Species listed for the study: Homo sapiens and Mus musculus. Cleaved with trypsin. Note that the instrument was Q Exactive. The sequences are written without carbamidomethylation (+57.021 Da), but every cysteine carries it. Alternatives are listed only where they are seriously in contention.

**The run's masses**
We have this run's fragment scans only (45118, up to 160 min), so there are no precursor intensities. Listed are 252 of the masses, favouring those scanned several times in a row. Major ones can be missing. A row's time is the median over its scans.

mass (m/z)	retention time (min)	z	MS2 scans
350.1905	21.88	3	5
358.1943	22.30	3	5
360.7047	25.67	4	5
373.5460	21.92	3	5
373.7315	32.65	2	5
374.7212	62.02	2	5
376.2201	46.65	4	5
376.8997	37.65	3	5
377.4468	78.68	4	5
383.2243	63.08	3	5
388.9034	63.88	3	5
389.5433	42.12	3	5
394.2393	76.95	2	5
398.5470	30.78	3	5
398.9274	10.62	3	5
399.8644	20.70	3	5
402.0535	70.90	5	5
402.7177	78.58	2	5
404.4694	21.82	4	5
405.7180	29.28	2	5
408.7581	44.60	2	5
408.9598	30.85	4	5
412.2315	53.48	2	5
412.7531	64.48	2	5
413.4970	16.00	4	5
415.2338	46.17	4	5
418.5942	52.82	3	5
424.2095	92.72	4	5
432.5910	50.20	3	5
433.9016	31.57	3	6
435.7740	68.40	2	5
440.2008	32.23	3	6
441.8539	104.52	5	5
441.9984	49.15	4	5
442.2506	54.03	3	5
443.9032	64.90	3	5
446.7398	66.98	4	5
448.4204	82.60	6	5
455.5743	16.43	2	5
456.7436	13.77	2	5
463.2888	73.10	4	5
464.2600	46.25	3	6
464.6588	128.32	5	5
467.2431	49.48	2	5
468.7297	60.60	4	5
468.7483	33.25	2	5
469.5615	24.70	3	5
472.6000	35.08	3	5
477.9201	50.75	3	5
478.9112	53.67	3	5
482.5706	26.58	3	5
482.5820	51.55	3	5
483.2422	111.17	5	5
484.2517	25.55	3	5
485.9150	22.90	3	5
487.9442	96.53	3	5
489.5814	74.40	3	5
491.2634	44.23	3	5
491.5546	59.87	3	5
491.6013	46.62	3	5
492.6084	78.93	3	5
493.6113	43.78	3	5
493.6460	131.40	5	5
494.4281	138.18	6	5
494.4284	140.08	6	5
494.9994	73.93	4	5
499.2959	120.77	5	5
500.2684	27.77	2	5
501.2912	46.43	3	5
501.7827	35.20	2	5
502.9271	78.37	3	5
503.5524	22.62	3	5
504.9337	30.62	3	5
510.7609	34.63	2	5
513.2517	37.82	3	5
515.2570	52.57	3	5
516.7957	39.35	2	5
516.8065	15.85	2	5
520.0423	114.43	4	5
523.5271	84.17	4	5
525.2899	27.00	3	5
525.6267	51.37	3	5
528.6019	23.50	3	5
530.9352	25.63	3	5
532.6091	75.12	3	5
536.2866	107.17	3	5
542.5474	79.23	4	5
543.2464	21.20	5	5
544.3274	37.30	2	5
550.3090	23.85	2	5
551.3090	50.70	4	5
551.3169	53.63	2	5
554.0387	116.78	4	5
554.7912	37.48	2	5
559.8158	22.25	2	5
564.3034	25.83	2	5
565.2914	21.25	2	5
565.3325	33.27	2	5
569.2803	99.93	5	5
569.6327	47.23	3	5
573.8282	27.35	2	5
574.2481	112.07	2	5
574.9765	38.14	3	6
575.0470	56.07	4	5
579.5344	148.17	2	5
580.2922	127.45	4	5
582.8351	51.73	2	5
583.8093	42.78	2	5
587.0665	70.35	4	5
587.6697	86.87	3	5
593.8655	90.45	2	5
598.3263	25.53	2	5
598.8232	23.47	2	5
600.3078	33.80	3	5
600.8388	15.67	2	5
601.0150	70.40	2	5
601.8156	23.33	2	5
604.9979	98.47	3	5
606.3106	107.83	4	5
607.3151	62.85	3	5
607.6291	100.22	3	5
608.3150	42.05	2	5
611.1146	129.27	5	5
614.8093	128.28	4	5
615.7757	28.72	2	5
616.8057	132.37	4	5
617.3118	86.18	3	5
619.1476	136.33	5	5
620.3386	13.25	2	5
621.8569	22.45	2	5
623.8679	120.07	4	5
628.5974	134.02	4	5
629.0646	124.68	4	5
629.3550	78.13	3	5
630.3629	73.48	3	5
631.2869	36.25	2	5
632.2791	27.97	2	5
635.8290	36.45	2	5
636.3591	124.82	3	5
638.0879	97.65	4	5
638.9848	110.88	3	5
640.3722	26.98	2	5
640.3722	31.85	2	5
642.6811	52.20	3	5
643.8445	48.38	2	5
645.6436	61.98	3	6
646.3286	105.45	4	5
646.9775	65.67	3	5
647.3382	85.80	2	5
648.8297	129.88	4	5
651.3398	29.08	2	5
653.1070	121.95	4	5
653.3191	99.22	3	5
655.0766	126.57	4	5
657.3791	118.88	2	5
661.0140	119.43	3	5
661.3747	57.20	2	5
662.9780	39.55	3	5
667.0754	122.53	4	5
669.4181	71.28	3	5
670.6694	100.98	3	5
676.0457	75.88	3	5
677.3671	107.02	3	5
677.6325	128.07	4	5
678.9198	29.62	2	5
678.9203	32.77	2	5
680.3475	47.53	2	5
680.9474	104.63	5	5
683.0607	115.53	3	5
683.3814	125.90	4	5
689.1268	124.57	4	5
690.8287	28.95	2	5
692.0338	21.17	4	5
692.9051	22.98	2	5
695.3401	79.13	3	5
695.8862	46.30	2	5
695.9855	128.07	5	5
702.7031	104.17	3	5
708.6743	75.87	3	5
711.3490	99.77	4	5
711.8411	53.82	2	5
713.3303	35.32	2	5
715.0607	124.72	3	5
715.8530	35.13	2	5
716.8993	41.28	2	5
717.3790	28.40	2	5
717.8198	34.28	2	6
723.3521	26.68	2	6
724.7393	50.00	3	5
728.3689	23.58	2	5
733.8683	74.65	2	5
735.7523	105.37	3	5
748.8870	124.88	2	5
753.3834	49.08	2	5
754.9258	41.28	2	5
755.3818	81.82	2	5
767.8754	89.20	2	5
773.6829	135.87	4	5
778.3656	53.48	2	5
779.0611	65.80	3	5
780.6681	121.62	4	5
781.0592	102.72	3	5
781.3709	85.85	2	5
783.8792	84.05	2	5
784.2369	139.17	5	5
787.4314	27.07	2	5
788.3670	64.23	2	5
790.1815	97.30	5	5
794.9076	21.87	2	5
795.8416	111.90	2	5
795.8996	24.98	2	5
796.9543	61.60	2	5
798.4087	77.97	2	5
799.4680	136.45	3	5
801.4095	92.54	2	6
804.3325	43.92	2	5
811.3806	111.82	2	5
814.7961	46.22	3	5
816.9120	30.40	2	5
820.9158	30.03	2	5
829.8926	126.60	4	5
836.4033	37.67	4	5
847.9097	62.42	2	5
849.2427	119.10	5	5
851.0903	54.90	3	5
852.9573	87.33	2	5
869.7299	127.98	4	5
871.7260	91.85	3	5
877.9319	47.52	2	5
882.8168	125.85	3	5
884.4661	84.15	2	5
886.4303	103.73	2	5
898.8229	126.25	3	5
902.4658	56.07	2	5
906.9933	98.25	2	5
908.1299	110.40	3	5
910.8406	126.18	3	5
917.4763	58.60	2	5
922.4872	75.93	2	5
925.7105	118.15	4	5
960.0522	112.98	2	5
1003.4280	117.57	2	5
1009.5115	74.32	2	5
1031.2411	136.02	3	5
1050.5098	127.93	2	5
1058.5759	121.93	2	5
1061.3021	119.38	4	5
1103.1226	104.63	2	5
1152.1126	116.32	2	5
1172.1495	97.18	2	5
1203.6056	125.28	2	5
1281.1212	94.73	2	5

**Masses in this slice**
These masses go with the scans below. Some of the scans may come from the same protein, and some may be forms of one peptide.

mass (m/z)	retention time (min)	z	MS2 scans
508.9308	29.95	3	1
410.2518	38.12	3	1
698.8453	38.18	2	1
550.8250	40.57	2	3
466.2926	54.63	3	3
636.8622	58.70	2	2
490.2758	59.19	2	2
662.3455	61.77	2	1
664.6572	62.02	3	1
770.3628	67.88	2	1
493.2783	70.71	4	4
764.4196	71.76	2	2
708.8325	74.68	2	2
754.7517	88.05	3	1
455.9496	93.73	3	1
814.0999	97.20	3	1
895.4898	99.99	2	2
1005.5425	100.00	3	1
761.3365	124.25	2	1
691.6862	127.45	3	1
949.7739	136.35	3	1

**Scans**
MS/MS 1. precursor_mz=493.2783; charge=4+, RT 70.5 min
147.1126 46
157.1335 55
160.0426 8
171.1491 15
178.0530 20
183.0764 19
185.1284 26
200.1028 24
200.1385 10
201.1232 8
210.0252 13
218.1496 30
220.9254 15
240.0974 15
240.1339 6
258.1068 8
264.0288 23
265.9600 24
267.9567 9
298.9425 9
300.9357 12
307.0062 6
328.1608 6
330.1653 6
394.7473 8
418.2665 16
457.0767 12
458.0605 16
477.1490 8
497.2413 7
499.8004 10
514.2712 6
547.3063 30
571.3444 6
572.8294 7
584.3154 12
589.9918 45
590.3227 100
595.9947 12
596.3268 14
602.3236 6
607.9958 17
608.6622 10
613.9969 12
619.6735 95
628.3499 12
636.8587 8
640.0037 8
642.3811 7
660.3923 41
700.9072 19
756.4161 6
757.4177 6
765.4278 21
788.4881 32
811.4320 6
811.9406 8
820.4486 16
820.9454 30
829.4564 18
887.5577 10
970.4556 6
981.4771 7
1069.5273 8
Candidates: {"LAQQEKQEQVKIESLAK": "99%"}
Peak labels: y1 at 147.1126, y2 at 218.1496, y4 at 418.2665, y5 at 547.3063, y6 at 660.3923, y7 at 788.4881, y7++ at 394.7473, y8 at 887.5577, y10++ at 572.8294, y11++ at 636.8587, y12++ at 700.9072, y13++ at 765.4278, y14++ at 829.4564, y15+++ at 595.9947, y16+++ at 619.6735, b2 at 185.1284, b16+++ at 608.6622, y2-H2O at 200.1385, y2-NH3 at 201.1232, y6-H2O at 642.3811, y9-NH3++ at 499.8004, y11-NH3++ at 628.3499, y13-H2O++ at 756.4161, y14-NH3++ at 820.9454, b14-H2O++ at 811.4320, a2 at 157.1335, int AQ at 200.1028, int QE-H2O at 240.0974, int QE at 258.1068, int AQQ at 328.1608, int IES at 330.1653, y15+++ isotope at 596.3268, b14-H2O++ isotope at 811.9406

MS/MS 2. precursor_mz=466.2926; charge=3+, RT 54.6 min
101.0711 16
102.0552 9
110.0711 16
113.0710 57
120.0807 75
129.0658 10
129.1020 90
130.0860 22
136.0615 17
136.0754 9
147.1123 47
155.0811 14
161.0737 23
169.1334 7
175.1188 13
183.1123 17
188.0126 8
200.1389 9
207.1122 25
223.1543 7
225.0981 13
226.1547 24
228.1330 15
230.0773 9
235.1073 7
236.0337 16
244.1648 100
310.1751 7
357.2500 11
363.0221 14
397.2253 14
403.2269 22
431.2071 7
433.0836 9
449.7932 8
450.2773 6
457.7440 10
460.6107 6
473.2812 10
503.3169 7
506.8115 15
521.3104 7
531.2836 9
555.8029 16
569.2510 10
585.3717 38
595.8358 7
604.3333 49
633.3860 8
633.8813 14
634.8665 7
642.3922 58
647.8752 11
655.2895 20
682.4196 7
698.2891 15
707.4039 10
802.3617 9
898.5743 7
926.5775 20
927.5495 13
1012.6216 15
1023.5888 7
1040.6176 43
Candidates: {"INSLRKNTILPK": "99%"}
Peak labels: y1 at 147.1123, y2 at 244.1648, y3 at 357.2500, y10++ at 585.3717, y11++ at 642.3922, b2 at 228.1330, b9 at 1040.6176, y1-H2O at 129.1020, y1-NH3 at 130.0860, y2-H2O at 226.1547, y11-H2O++ at 633.3860, y11-NH3++ at 633.8813, b9-NH3 at 1023.5888, a2 at 200.1389, a9 at 1012.6216, precursor-NH3+++ at 460.6107

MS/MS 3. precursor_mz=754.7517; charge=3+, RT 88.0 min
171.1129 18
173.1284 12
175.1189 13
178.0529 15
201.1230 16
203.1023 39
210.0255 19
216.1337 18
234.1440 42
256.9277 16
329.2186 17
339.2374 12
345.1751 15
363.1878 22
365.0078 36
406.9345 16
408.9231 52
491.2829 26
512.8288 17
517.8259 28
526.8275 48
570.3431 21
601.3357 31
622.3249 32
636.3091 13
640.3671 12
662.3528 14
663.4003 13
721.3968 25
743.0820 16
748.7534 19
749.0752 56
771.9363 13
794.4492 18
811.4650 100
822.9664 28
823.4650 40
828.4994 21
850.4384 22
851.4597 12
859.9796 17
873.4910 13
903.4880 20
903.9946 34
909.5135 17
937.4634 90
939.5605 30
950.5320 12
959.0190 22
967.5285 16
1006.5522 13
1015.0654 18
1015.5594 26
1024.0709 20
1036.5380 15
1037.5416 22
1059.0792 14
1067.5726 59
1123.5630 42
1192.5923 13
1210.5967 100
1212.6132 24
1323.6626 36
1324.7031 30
Candidates: {"KSIQSGPLKISSVSEVMKESK": "99%"}
Peak labels: y2 at 234.1440, y3 at 363.1878, y4 at 491.2829, y5 at 622.3249, y6 at 721.3968, y7 at 850.4384, y8 at 937.4634, y9 at 1036.5380, y10 at 1123.5630, y11 at 1210.5967, y12 at 1323.6626, y12++ at 662.3528, y16++ at 859.9796, y17++ at 903.4880, y18++ at 967.5285, y19++ at 1024.0709, y20++ at 1067.5726, b2 at 216.1337, b3 at 329.2186, b6 at 601.3357, b8 at 811.4650, b9 at 939.5605, b10++ at 526.8275, b11++ at 570.3431, b13++ at 663.4003, b18++ at 950.5320, b19++ at 1015.0654, y3-H2O at 345.1751, y11-H2O at 1192.5923, y16-NH3++ at 851.4597, y18-NH3++ at 959.0190, y19-NH3++ at 1015.5594, y20-NH3++ at 1059.0792, b8-NH3 at 794.4492, b10-H2O++ at 517.8259, b19-NH3++ at 1006.5522, precursor-H2O+++ at 748.7534, precursor-NH3+++ at 749.0752, int SI-CO at 173.1284, int SI at 201.1230, int PLK at 339.2374, y17++ isotope at 903.9946

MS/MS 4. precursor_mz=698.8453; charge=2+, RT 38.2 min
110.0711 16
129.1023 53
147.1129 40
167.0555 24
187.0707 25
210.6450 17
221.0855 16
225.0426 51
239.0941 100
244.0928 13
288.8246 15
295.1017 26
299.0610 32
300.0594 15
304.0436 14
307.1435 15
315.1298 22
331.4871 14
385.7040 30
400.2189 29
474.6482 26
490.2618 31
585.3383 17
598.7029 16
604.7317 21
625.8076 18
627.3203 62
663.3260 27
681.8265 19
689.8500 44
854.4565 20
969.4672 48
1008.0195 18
Candidates: {"AGEGLDQVHNSAAK": "99%"}
Peak labels: y1 at 147.1129, y5 at 490.2618, y6 at 627.3203, y9 at 969.4672, y13++ at 663.3260, b4 at 315.1298, y1-H2O at 129.1023, y12-H2O++ at 625.8076, int GEG at 244.0928, imm(H) at 110.0711

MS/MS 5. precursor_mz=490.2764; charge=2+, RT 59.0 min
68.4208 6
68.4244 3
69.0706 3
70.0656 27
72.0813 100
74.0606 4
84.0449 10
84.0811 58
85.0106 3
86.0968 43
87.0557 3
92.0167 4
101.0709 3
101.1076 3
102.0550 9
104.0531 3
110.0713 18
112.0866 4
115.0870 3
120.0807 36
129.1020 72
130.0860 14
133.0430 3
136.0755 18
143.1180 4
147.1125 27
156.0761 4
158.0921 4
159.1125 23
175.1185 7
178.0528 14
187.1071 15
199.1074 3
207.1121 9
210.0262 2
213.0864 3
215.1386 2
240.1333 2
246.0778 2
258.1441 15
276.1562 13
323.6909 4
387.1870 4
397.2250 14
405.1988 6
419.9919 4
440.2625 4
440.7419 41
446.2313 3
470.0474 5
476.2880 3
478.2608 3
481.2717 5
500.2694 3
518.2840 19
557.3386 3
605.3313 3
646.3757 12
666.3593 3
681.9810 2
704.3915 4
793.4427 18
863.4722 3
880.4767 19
Candidates: {"SVFKELEK": "55%", "SVFKLEEK": "30%", "VSFKELEK": "10%"}
The peaks leave doubt about the order of one residue pair.
Peak labels, assuming the first: y1 at 147.1125, y2 at 276.1562, y4 at 518.2840, y5 at 646.3757, y5++ at 323.6909, y6 at 793.4427, y6++ at 397.2250, b2 at 187.1071, b6 at 704.3915, y1-H2O at 129.1020, y1-NH3 at 130.0860, y2-H2O at 258.1441, y4-H2O at 500.2694, a2 at 159.1125, precursor-H2O++ at 481.2717, imm(V) at 72.0813, imm(E-H2O) at 84.0449, imm(K-NH3) at 84.0811, imm(L/I) at 86.0968, imm(K) at 101.1076, imm(E) at 102.0550, imm(F) at 120.0807

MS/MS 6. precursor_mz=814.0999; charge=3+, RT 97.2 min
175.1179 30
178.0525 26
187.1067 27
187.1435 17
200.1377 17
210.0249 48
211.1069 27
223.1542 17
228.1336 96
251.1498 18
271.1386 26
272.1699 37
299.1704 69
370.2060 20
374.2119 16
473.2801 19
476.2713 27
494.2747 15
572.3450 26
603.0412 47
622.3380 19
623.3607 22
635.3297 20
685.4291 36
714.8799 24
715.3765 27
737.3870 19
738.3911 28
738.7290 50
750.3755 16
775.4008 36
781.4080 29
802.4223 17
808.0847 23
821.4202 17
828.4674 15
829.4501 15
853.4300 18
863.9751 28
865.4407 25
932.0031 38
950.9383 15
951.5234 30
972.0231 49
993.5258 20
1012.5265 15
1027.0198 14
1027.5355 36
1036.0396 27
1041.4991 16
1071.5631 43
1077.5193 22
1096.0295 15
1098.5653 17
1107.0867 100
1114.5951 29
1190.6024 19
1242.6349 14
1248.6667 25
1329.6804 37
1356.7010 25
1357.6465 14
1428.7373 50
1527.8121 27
Candidates: {"VQAAQSEAKVVSQYHELVVQAR": "99%"}
Peak labels: y1 at 175.1179, y3 at 374.2119, y4 at 473.2801, y5 at 572.3450, y6 at 685.4291, y8 at 951.5234, y8++ at 476.2713, y9 at 1114.5951, y10 at 1242.6349, y11 at 1329.6804, y12 at 1428.7373, y12++ at 714.8799, y13 at 1527.8121, y14++ at 828.4674, y15++ at 863.9751, y17++ at 972.0231, y18++ at 1036.0396, y19++ at 1071.5631, y20++ at 1107.0867, y20+++ at 738.3911, b2 at 228.1336, b3 at 299.1704, b4 at 370.2060, b10 at 1012.5265, y18-H2O++ at 1027.0198, y18-NH3++ at 1027.5355, y20-NH3++ at 1098.5653, b2-NH3 at 211.1069, a2 at 200.1377, precursor-H2O+++ at 808.0847, int VS at 187.1067, int QAA at 271.1386, y12++ isotope at 715.3765, y20+++ isotope at 738.7290

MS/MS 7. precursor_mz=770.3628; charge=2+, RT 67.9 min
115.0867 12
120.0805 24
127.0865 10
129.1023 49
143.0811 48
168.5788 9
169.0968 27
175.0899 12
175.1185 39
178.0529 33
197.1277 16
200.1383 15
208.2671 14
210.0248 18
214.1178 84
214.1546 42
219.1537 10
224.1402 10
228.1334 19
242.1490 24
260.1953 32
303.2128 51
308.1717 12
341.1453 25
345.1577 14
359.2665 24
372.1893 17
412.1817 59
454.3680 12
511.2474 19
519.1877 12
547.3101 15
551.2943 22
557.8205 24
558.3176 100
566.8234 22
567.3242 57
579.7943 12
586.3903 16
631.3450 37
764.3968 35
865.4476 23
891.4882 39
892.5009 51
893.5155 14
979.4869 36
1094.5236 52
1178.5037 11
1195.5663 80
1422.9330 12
Candidates: {"AAAMTDNTNVNYVR": "99%"}
Peak labels: y1 at 175.1185, y4 at 551.2943, y6 at 764.3968, y7 at 865.4476, y8 at 979.4869, y9 at 1094.5236, y10 at 1195.5663, b2 at 143.0811, b3 at 214.1178, b4 at 345.1577, a2 at 115.0867

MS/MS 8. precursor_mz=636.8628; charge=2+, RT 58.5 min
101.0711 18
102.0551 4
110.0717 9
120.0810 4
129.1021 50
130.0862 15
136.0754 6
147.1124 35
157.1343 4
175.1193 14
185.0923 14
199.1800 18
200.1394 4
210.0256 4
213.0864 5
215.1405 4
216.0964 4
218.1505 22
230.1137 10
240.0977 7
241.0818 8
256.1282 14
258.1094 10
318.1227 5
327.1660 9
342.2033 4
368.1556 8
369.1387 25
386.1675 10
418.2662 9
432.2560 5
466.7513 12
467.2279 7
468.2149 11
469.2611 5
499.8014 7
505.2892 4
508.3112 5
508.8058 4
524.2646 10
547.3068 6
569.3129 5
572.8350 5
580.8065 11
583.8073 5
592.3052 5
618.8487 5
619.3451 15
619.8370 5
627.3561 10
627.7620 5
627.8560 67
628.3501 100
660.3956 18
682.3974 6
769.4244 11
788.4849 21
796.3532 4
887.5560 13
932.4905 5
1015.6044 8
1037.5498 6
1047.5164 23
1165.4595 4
Against scan 1, this peptide measures about 697.37 Da lighter. Recurring here: that scan's y1, y2, y4, y5, y6, y7, y8 and y10++.
Candidates: {"QEQVKIESLAK": "99%"}
Peak labels: y1 at 147.1124, y2 at 218.1505, y4 at 418.2662, y5 at 547.3068, y6 at 660.3956, y7 at 788.4849, y8 at 887.5560, y9 at 1015.6044, y9++ at 508.3112, y10++ at 572.8350, b2 at 258.1094, b3 at 386.1675, y1-H2O at 129.1021, y1-NH3 at 130.0862, y2-H2O at 200.1394, y9-NH3++ at 499.8014, b2-H2O at 240.0977, b2-NH3 at 241.0818, b3-H2O at 368.1556, b3-NH3 at 369.1387, b4-H2O at 467.2279, b4-NH3 at 468.2149, b9-H2O at 1037.5498, a1 at 101.0711, a2 at 230.1137, precursor-H2O++ at 627.8560, precursor-NH3++ at 628.3501, imm(E) at 102.0551

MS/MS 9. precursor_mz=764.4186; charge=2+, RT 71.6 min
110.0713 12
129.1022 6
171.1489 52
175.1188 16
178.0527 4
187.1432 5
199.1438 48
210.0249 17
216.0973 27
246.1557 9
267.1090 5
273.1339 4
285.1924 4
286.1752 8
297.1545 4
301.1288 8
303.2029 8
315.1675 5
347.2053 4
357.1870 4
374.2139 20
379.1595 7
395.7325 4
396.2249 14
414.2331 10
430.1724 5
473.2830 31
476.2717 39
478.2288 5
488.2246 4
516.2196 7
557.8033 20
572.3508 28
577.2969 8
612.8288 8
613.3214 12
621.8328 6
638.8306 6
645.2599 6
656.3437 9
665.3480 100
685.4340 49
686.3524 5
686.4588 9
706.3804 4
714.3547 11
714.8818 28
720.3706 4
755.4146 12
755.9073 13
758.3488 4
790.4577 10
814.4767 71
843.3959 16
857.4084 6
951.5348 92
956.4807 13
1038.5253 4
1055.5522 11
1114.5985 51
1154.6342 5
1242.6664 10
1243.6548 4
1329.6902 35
Relative to scan 6, the neutral mass is about 912.46 Da lighter. Recurring here: scan 6's y4, y5, y6, y8, y8++, y9, y11 and y12++.
Candidates: {"VVSQYHELVVQAR": "99%"}
Peak labels: y1 at 175.1188, y2 at 246.1557, y3 at 374.2139, y4 at 473.2830, y5 at 572.3508, y6 at 685.4340, y7 at 814.4767, y8 at 951.5348, y8++ at 476.2717, y9 at 1114.5985, y9++ at 557.8033, y10 at 1242.6664, y10++ at 621.8328, y11 at 1329.6902, y11++ at 665.3480, y12++ at 714.8818, b2 at 199.1438, b3 at 286.1752, b4 at 414.2331, b5 at 577.2969, b6 at 714.3547, b7 at 843.3959, b8 at 956.4807, b9 at 1055.5522, y3-NH3 at 357.1870, y10-H2O++ at 612.8288, y10-NH3++ at 613.3214, y11-H2O++ at 656.3437, b4-H2O at 396.2249, b9-NH3 at 1038.5253, a2 at 171.1489, precursor-H2O++ at 755.4146, precursor-NH3++ at 755.9073, int SQ at 216.0973, int HE at 267.1090, int YH-CO at 273.1339, int VSQ-H2O at 297.1545, int YH at 301.1288, int VSQ at 315.1675, int SQY at 379.1595, int YHE at 430.1724, int VSQY at 478.2288, int SQYH at 516.2196, imm(H) at 110.0713

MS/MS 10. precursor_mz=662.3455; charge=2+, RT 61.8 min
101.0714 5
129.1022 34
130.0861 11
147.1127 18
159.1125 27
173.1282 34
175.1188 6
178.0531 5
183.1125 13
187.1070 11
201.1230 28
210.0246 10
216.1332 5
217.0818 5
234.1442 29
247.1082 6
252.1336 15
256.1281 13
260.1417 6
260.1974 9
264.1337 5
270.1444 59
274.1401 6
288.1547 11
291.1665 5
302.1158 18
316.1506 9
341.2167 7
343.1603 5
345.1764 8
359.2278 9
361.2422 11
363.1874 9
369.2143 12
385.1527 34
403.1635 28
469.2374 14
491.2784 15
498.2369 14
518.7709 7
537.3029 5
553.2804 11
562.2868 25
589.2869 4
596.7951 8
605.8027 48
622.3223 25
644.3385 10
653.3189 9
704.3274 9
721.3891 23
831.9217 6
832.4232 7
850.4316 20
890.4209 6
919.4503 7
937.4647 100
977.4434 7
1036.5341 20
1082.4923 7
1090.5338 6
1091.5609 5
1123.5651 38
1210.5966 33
Compared with scan 3, the neutral mass is about 938.56 Da lighter. The peaks in common include that scan's y4, y5, y6, y7, y8, y9, y10 and y11.
Candidates: {"ISSVSEVMKESK": "99%"}
Peak labels: y1 at 147.1127, y2 at 234.1442, y3 at 363.1874, y4 at 491.2784, y5 at 622.3223, y6 at 721.3891, y7 at 850.4316, y8 at 937.4647, y8++ at 469.2374, y9 at 1036.5341, y9++ at 518.7709, y10 at 1123.5651, y10++ at 562.2868, y11 at 1210.5966, y11++ at 605.8027, b2 at 201.1230, b3 at 288.1547, b10 at 1090.5338, b11++ at 589.2869, y1-H2O at 129.1022, y1-NH3 at 130.0861, y2-H2O at 216.1332, y3-H2O at 345.1764, y7-H2O at 832.4232, y8-H2O at 919.4503, y10-H2O++ at 553.2804, y11-H2O++ at 596.7951, b2-H2O at 183.1125, b3-H2O at 270.1444, b4-H2O at 369.2143, a2 at 173.1282, int SV-CO at 159.1125, int SV at 187.1070, int SE at 217.0818, int SSV-H2O at 256.1281, int MK at 260.1417, int SSV at 274.1401, int VSE at 316.1506

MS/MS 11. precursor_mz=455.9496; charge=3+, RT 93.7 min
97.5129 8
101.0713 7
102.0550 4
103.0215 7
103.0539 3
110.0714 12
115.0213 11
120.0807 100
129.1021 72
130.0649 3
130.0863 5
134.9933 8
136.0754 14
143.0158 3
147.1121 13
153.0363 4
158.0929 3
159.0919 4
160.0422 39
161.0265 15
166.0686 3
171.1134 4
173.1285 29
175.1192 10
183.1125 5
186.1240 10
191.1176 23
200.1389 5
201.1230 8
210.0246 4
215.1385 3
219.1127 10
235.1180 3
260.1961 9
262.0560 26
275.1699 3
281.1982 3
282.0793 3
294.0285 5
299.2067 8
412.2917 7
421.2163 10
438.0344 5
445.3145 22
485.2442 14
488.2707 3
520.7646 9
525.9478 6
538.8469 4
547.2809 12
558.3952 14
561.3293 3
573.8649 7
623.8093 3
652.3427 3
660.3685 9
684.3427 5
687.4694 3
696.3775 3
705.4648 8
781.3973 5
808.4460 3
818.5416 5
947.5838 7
Candidates: {"AFAKELFLGKIK selected as M+1": "99%"}
Peak labels: y1 at 147.1121, y2 at 260.1961, y4 at 445.3145, y5 at 558.3952, y6 at 705.4648, y7 at 818.5416, y8 at 947.5838, y10++ at 573.8649, b2 at 219.1127, b5 at 547.2809, b6 at 660.3685, y1-H2O at 129.1021, y1-NH3 at 130.0863, a2 at 191.1176, int LGK at 299.2067, int LGKI at 412.2917, imm(E) at 102.0550, imm(F) at 120.0807

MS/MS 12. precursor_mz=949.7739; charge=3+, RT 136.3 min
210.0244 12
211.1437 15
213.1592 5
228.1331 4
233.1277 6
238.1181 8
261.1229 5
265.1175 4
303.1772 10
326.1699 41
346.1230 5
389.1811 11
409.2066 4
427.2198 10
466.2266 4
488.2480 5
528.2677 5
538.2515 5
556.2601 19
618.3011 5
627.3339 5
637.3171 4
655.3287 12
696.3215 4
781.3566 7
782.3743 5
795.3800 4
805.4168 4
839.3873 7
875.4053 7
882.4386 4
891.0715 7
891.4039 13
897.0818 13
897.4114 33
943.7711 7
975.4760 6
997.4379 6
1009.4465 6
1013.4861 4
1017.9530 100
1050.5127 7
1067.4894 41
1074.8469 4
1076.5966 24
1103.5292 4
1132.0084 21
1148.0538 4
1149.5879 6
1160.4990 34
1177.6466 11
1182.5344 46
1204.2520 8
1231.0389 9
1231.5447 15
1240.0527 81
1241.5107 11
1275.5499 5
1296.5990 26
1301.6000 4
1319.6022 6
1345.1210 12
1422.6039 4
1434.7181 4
Candidates: {"GTPLDTEVPMERVFDYSEYWEGAR": "99%"}
Peak labels: y3 at 303.1772, y5 at 618.3011, y6 at 781.3566, y8 at 997.4379, y9 at 1160.4990, y11 at 1422.6039, y13++ at 839.3873, y16++ at 1017.9530, y17++ at 1067.4894, y18++ at 1132.0084, y19++ at 1182.5344, y20++ at 1240.0527, y21++ at 1296.5990, y22++ at 1345.1210, y22+++ at 897.0818, y16-NH3++ at 1009.4465, y20-H2O++ at 1231.0389, y20-NH3++ at 1231.5447, b3-H2O at 238.1181, b5-H2O at 466.2266, b7-H2O at 696.3215, b8-H2O at 795.3800, a3 at 228.1331, precursor-H2O+++ at 943.7711, int PL at 211.1437, int PLD at 326.1699, int DTE at 346.1230, int TPLD at 427.2198, int PLDTE at 556.2601, int PLDTEV at 655.3287, y22+++ isotope at 897.4114

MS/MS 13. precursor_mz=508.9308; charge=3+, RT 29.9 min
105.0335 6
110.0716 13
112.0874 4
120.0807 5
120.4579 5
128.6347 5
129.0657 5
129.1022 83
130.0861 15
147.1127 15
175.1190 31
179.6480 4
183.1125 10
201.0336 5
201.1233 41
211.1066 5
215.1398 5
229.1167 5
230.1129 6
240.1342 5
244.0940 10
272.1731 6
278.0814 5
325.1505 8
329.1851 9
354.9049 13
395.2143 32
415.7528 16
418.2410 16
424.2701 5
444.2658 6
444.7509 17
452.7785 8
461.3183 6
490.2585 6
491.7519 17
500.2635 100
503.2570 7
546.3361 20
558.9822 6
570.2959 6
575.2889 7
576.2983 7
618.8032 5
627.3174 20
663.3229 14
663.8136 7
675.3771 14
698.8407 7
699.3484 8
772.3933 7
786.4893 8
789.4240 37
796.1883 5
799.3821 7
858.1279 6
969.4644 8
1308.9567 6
Against scan 4, this peptide measures about 128.09 Da heavier. The peaks in common include that scan's y1, y5, y6, y9 and y13++.
Candidates: {"KAGEGLDQVHNSAAK": "99%"}
Peak labels: y1 at 147.1127, y5 at 490.2585, y6 at 627.3174, y9 at 969.4644, y11++ at 570.2959, y13++ at 663.3229, y14++ at 698.8407, b8 at 799.3821, b11++ at 575.2889, b12++ at 618.8032, y1-H2O at 129.1022, y1-NH3 at 130.0861, y2-NH3 at 201.1233, b2-NH3 at 183.1125, b3-NH3 at 240.1342, b3-H2O++ at 120.0807, precursor-NH3+++ at 503.2570, int SAA at 230.1129, int GEG at 244.0940, imm(H) at 110.0716, y14++ isotope at 699.3484

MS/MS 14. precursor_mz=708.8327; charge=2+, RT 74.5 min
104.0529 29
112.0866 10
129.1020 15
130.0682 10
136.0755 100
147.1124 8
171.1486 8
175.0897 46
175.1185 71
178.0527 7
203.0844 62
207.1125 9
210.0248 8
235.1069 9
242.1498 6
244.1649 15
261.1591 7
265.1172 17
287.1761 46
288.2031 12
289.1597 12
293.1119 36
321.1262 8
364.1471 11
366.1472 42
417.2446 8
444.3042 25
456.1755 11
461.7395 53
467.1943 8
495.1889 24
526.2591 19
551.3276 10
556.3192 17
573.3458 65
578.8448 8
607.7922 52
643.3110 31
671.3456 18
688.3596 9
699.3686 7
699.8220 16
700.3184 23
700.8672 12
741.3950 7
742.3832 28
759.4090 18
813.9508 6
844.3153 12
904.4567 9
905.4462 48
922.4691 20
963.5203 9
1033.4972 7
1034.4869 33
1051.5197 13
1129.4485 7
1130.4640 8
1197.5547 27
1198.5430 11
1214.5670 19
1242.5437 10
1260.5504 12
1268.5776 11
Candidates: {"MAYEYADERLR": "99%"}
Peak labels: y1 at 175.1185, y2 at 288.2031, y3 at 444.3042, y4 at 573.3458, y6 at 759.4090, y7 at 922.4691, y7++ at 461.7395, y8 at 1051.5197, y8++ at 526.2591, y9 at 1214.5670, y9++ at 607.7922, y10++ at 643.3110, b2 at 203.0844, b3 at 366.1472, b4 at 495.1889, b7 at 844.3153, b10 at 1242.5437, y4-NH3 at 556.3192, y5-NH3 at 671.3456, y6-H2O at 741.3950, y6-NH3 at 742.3832, y7-H2O at 904.4567, y7-NH3 at 905.4462, y8-H2O at 1033.4972, y8-NH3 at 1034.4869, y9-NH3 at 1197.5547, y10-NH3 at 1268.5776, a2 at 175.0897, a4 at 467.1943, precursor-H2O++ at 699.8220, precursor-NH3++ at 700.3184, int AY-CO at 207.1125, int AY at 235.1069, int YE-CO at 265.1172, int YE at 293.1119, int AYE at 364.1471, int YEY at 456.1755, imm(M) at 104.0529, imm(R-NH3) at 112.0866, imm(Y) at 136.0755

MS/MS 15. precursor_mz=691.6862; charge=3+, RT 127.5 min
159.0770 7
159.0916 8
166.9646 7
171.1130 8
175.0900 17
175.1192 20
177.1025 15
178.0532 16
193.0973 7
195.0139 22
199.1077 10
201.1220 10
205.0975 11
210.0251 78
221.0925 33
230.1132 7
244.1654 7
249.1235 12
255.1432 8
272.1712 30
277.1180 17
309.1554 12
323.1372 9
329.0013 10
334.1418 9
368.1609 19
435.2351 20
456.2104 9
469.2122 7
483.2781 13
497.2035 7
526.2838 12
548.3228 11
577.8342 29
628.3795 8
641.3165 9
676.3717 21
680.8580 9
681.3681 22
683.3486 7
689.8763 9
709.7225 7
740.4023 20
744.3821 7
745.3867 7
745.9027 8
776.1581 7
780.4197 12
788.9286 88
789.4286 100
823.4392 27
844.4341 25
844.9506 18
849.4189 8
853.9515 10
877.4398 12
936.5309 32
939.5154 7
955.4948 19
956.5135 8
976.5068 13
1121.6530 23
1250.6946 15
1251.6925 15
Candidates: {"YGFEPTQEGKLFQLYPR": "99%"}
Peak labels: y1 at 175.1192, y2 at 272.1712, y3 at 435.2351, y4 at 548.3228, y5 at 676.3717, y6 at 823.4392, y7 at 936.5309, y9 at 1121.6530, y10 at 1250.6946, y11++ at 689.8763, y12++ at 740.4023, y13++ at 788.9286, y16++ at 955.4948, b2 at 221.0925, b3 at 368.1609, b4 at 497.2035, y2-NH3 at 255.1432, y11-NH3++ at 681.3681, y13-NH3++ at 780.4197, a2 at 193.0973, a4 at 469.2122, int PT-CO at 171.1130, int GF-CO at 177.1025, int PT at 199.1077, int GF at 205.0975, int TQ at 230.1132, int FE-CO at 249.1235, int FE at 277.1180, int GFE at 334.1418, int EPTQ at 456.2104, y13++ isotope at 789.4286, y10 isotope at 1251.6925

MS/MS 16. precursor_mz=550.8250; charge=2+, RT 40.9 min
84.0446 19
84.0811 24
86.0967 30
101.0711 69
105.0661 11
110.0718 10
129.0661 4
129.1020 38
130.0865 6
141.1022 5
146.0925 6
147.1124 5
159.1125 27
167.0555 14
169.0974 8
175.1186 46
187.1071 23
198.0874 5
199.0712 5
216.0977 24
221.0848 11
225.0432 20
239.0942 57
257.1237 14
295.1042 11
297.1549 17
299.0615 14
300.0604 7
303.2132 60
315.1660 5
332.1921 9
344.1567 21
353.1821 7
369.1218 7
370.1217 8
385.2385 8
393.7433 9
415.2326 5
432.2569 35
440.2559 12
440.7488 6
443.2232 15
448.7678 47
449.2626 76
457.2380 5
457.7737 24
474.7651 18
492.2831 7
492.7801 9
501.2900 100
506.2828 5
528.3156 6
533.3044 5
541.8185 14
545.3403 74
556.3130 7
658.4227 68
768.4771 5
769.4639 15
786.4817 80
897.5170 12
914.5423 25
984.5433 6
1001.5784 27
Candidates: {"VSQQILEKR": "99%"}
Peak labels: y1 at 175.1186, y2 at 303.2132, y3 at 432.2569, y4 at 545.3403, y5 at 658.4227, y6 at 786.4817, y6++ at 393.7433, y7 at 914.5423, y7++ at 457.7737, y8 at 1001.5784, y8++ at 501.2900, b2 at 187.1071, b3 at 315.1660, b4 at 443.2232, b5 at 556.3130, y3-NH3 at 415.2326, y4-NH3 at 528.3156, y6-H2O at 768.4771, y7-NH3 at 897.5170, y7-H2O++ at 448.7678, y7-NH3++ at 449.2626, y8-NH3 at 984.5433, y8-H2O++ at 492.2831, y8-NH3++ at 492.7801, b2-H2O at 169.0974, b3-H2O at 297.1549, a2 at 159.1125, precursor-H2O++ at 541.8185, int SQ-H2O at 198.0874, int SQ at 216.0977, int QQ at 257.1237, int SQQ at 344.1567, int SQQI at 457.2380, imm(E-H2O) at 84.0446, imm(K-NH3) at 84.0811, imm(L/I) at 86.0967, imm(Q) at 101.0711

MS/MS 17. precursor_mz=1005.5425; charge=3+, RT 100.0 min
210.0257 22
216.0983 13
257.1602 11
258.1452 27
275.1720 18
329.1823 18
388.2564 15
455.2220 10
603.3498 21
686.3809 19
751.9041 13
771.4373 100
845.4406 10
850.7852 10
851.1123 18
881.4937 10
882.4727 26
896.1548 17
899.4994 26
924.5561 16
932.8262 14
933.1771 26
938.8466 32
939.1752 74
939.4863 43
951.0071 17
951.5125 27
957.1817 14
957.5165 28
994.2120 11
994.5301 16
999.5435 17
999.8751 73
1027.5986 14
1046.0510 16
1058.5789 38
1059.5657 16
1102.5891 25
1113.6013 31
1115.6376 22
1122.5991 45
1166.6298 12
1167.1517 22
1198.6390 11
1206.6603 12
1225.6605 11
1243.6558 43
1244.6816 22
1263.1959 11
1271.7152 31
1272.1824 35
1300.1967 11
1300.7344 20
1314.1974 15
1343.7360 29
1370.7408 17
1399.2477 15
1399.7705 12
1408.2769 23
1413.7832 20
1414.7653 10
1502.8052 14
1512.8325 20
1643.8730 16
Candidates: {"SIQSGPLKISSVSEVMKESKQPASQLQK": "99%"}
Peak labels: y2 at 275.1720, y3 at 388.2564, y5 at 603.3498, y7 at 771.4373, y8 at 899.4994, y9 at 1027.5986, y11 at 1243.6558, y12++ at 686.3809, y13 at 1502.8052, y13++ at 751.9041, y19++ at 1046.0510, y20++ at 1102.5891, y21++ at 1166.6298, y23++ at 1271.7152, y24++ at 1300.1967, y25++ at 1343.7360, y25+++ at 896.1548, y26+++ at 938.8466, b3 at 329.1823, b9 at 924.5561, b14 at 1413.7832, b15 at 1512.8325, b16 at 1643.8730, b18++ at 951.0071, b19++ at 994.5301, b20++ at 1058.5789, b21++ at 1122.5991, b23++ at 1206.6603, b25++ at 1314.1974, b26++ at 1370.7408, y2-H2O at 257.1602, y2-NH3 at 258.1452, y8-H2O at 881.4937, y8-NH3 at 882.4727, y11-H2O at 1225.6605, y23-NH3++ at 1263.1959, y26-NH3++ at 1399.2477, b5-H2O at 455.2220, b21-H2O++ at 1113.6013, precursor-H2O+++ at 999.5435, precursor-NH3+++ at 999.8751, int QS at 216.0983, y26+++ isotope at 939.1752, b18++ isotope at 951.5125

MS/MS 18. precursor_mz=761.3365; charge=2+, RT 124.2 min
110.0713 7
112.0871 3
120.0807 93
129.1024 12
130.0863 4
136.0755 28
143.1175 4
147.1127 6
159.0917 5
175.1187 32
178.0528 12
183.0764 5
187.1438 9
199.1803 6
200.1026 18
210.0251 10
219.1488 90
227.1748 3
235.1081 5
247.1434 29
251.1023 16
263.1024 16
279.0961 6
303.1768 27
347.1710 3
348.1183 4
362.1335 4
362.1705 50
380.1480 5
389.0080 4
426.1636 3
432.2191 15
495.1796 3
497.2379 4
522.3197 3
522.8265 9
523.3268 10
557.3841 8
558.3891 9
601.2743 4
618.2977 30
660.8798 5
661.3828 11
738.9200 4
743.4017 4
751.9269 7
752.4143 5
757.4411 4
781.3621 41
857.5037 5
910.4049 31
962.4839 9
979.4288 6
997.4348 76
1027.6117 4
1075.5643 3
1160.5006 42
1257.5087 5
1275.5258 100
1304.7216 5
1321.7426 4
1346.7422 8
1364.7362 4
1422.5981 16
Against scan 12, the neutral mass is about 1325.64 Da lighter. The peaks in common include scan 12's y3, y5, y6, y8, y9 and y11.
Candidates: {"VFDYSEYWEGAR": "99%"}
Peak labels: y1 at 175.1187, y3 at 303.1768, y4 at 432.2191, y5 at 618.2977, y6 at 781.3621, y7 at 910.4049, y8 at 997.4348, y9 at 1160.5006, y10 at 1275.5258, y11 at 1422.5981, b2 at 247.1434, b3 at 362.1705, y5-NH3 at 601.2743, y8-H2O at 979.4288, y10-H2O at 1257.5087, a2 at 219.1488, int FD-CO at 235.1081, int YS at 251.1023, int FD at 263.1024, int DY at 279.0961, int FDY at 426.1636, imm(R-NH3) at 112.0871, imm(F) at 120.0807, imm(Y) at 136.0755, imm(W) at 159.0917

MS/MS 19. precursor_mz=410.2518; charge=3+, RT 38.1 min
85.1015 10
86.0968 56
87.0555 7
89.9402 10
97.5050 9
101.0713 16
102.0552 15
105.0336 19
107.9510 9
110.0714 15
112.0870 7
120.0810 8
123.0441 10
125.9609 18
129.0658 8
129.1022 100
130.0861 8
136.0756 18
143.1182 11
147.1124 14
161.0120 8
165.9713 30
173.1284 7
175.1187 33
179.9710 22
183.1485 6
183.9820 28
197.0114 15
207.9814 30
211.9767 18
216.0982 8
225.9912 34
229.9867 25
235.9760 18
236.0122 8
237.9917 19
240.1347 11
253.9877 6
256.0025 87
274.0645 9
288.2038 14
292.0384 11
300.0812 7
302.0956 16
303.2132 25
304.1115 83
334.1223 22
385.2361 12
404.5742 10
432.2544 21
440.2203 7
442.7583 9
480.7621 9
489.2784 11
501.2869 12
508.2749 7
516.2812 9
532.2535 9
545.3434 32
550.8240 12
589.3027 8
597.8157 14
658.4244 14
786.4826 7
Compared with scan 16, the neutral mass is about 128.10 Da heavier. Recurring here: that scan's y1, y2, y3, y4, y5, y6 and y8++.
Candidates: {"KVSQQILEKR": "99%"}
Peak labels: y1 at 175.1187, y2 at 303.2132, y3 at 432.2544, y4 at 545.3434, y5 at 658.4244, y6 at 786.4826, y8++ at 501.2869, y9++ at 550.8240, precursor-NH3+++ at 404.5742, imm(L/I) at 86.0968, imm(Q) at 101.0713, imm(E) at 102.0552, imm(R-NH3) at 112.0870

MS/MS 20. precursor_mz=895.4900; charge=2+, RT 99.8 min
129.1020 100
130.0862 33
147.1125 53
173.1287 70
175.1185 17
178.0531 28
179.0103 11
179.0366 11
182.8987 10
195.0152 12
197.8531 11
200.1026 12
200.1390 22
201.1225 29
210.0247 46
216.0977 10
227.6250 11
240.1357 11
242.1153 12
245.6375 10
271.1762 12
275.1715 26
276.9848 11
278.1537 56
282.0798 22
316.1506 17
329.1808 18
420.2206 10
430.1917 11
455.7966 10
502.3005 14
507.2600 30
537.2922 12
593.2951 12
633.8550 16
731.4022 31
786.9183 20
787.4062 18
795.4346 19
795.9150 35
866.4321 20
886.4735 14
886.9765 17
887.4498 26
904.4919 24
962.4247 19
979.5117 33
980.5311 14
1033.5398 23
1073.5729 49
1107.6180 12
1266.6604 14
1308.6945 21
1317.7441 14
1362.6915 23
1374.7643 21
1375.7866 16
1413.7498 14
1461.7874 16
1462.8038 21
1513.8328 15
Candidates: {"SIQSGPLKISSVSEVMK": "99%"}
Peak labels: y1 at 147.1125, y2 at 278.1537, y5 at 593.2951, y8 at 866.4321, y9 at 979.5117, y10 at 1107.6180, y12 at 1317.7441, y13 at 1374.7643, y14 at 1461.7874, y14++ at 731.4022, y15++ at 795.4346, b2 at 201.1225, b3 at 329.1808, b14 at 1413.7498, y1-H2O at 129.1020, y1-NH3 at 130.0862, y15-NH3++ at 786.9183, b13-H2O++ at 633.8550, a2 at 173.1287, precursor-H2O++ at 886.4735, precursor-NH3++ at 886.9765, int SGP at 242.1153, int VSE at 316.1506

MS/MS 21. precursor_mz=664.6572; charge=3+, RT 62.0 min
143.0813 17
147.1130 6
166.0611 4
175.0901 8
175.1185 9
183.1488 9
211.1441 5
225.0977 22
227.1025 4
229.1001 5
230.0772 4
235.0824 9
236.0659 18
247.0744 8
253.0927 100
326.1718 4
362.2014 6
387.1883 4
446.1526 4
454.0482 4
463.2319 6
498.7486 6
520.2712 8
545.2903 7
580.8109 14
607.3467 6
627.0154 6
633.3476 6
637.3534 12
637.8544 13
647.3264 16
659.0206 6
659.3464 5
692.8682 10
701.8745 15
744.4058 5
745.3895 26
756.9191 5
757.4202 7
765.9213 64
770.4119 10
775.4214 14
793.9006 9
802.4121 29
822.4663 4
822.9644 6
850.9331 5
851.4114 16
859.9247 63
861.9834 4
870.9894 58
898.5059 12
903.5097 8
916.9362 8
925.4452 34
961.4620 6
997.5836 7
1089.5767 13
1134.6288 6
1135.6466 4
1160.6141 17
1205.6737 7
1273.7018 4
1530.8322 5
Candidates: {"AAMDNSEIAGEKKSAQWR": "99%"}
Peak labels: y1 at 175.1185, y5 at 647.3264, y6 at 775.4214, y7 at 903.5097, y9 at 1089.5767, y9++ at 545.2903, y10 at 1160.6141, y10++ at 580.8109, y11 at 1273.7018, y11++ at 637.3534, y12++ at 701.8745, y13++ at 745.3895, y14++ at 802.4121, y15++ at 859.9247, y16++ at 925.4452, b2 at 143.0813, y12-H2O++ at 692.8682, y14-NH3++ at 793.9006, y15-NH3++ at 851.4114, y16-NH3++ at 916.9362, int DN at 230.0772, int MD at 247.0744, int DNSE at 446.1526, y11++ isotope at 637.8544
Further peaks fit a co-eluting peptide: DHPLPEVAHVKHLSASQK [z=3] - y1 at 147.1130, b2 at 253.0927, y3 at 362.2014, b4 at 463.2319, y5 at 520.2712, y7 at 770.4119, y8 at 898.5059, y9 at 997.5836, y10 at 1134.6288, y11 at 1205.6737, y14 at 1530.8322

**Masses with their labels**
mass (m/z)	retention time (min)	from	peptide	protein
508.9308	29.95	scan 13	KAGEGLDQVHNSAAK	BCO2
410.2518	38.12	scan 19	KVSQQILEKR	ACAD9
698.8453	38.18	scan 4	AGEGLDQVHNSAAK	BCO2
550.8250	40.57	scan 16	VSQQILEKR	ACAD9
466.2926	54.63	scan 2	INSLRKNTILPK	MRPS14
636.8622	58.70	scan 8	QEQVKIESLAK	IMMT
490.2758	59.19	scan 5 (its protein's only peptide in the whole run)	SVFKELEK (uncertain)	Kynu, if the peptide is right (rests on one peptide)
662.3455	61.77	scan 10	ISSVSEVMKESK	IMMT
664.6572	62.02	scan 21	AAMDNSEIAGEKKSAQWR	IMMT
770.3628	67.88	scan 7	AAAMTDNTNVNYVR	BCO2
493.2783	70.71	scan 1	LAQQEKQEQVKIESLAK	IMMT
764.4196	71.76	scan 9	VVSQYHELVVQAR	IMMT
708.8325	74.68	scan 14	MAYEYADERLR	MRPS14
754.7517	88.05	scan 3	KSIQSGPLKISSVSEVMKESK	IMMT
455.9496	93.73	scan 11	AFAKELFLGKIK selected as M+1	ACAD9
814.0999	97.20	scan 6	VQAAQSEAKVVSQYHELVVQAR	IMMT
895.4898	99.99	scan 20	SIQSGPLKISSVSEVMK	IMMT
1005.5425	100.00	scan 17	SIQSGPLKISSVSEVMKESKQPASQLQK	IMMT
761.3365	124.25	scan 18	VFDYSEYWEGAR	PC
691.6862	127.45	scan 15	YGFEPTQEGKLFQLYPR	MRPL41
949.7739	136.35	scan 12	GTPLDTEVPMERVFDYSEYWEGAR	PC

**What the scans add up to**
- Scans 1, 3, 6, 8, 9, 10, 17, 20 and 21: 9 peptides of MICOS complex subunit MIC60 (IMMT, Q16891). These scans cover residues 102-130, 206-222, 258-275 and 345-366 of its 758 residues.
- Scans 2 and 14: 2 peptides of Small ribosomal subunit protein uS14m (MRPS14, O60783). These scans cover residues 43-65 of its 128 residues.
- Scans 4, 7 and 13: 3 peptides of Carotenoid-cleaving dioxygenase, mitochondrial (BCO2, Q9BYV7). These scans cover residues 171-184 and 391-405 of its 579 residues.
- Scans 11, 16 and 19: 3 peptides of Complex I assembly factor ACAD9, mitochondrial (ACAD9, Q9H845). These scans cover residues 38-49 and 600-609 of its 621 residues.
- Scans 12 and 18: 2 peptides of Pyruvate carboxylase, mitochondrial (PC, P11498). These scans cover residues 819-842 of its 1178 residues.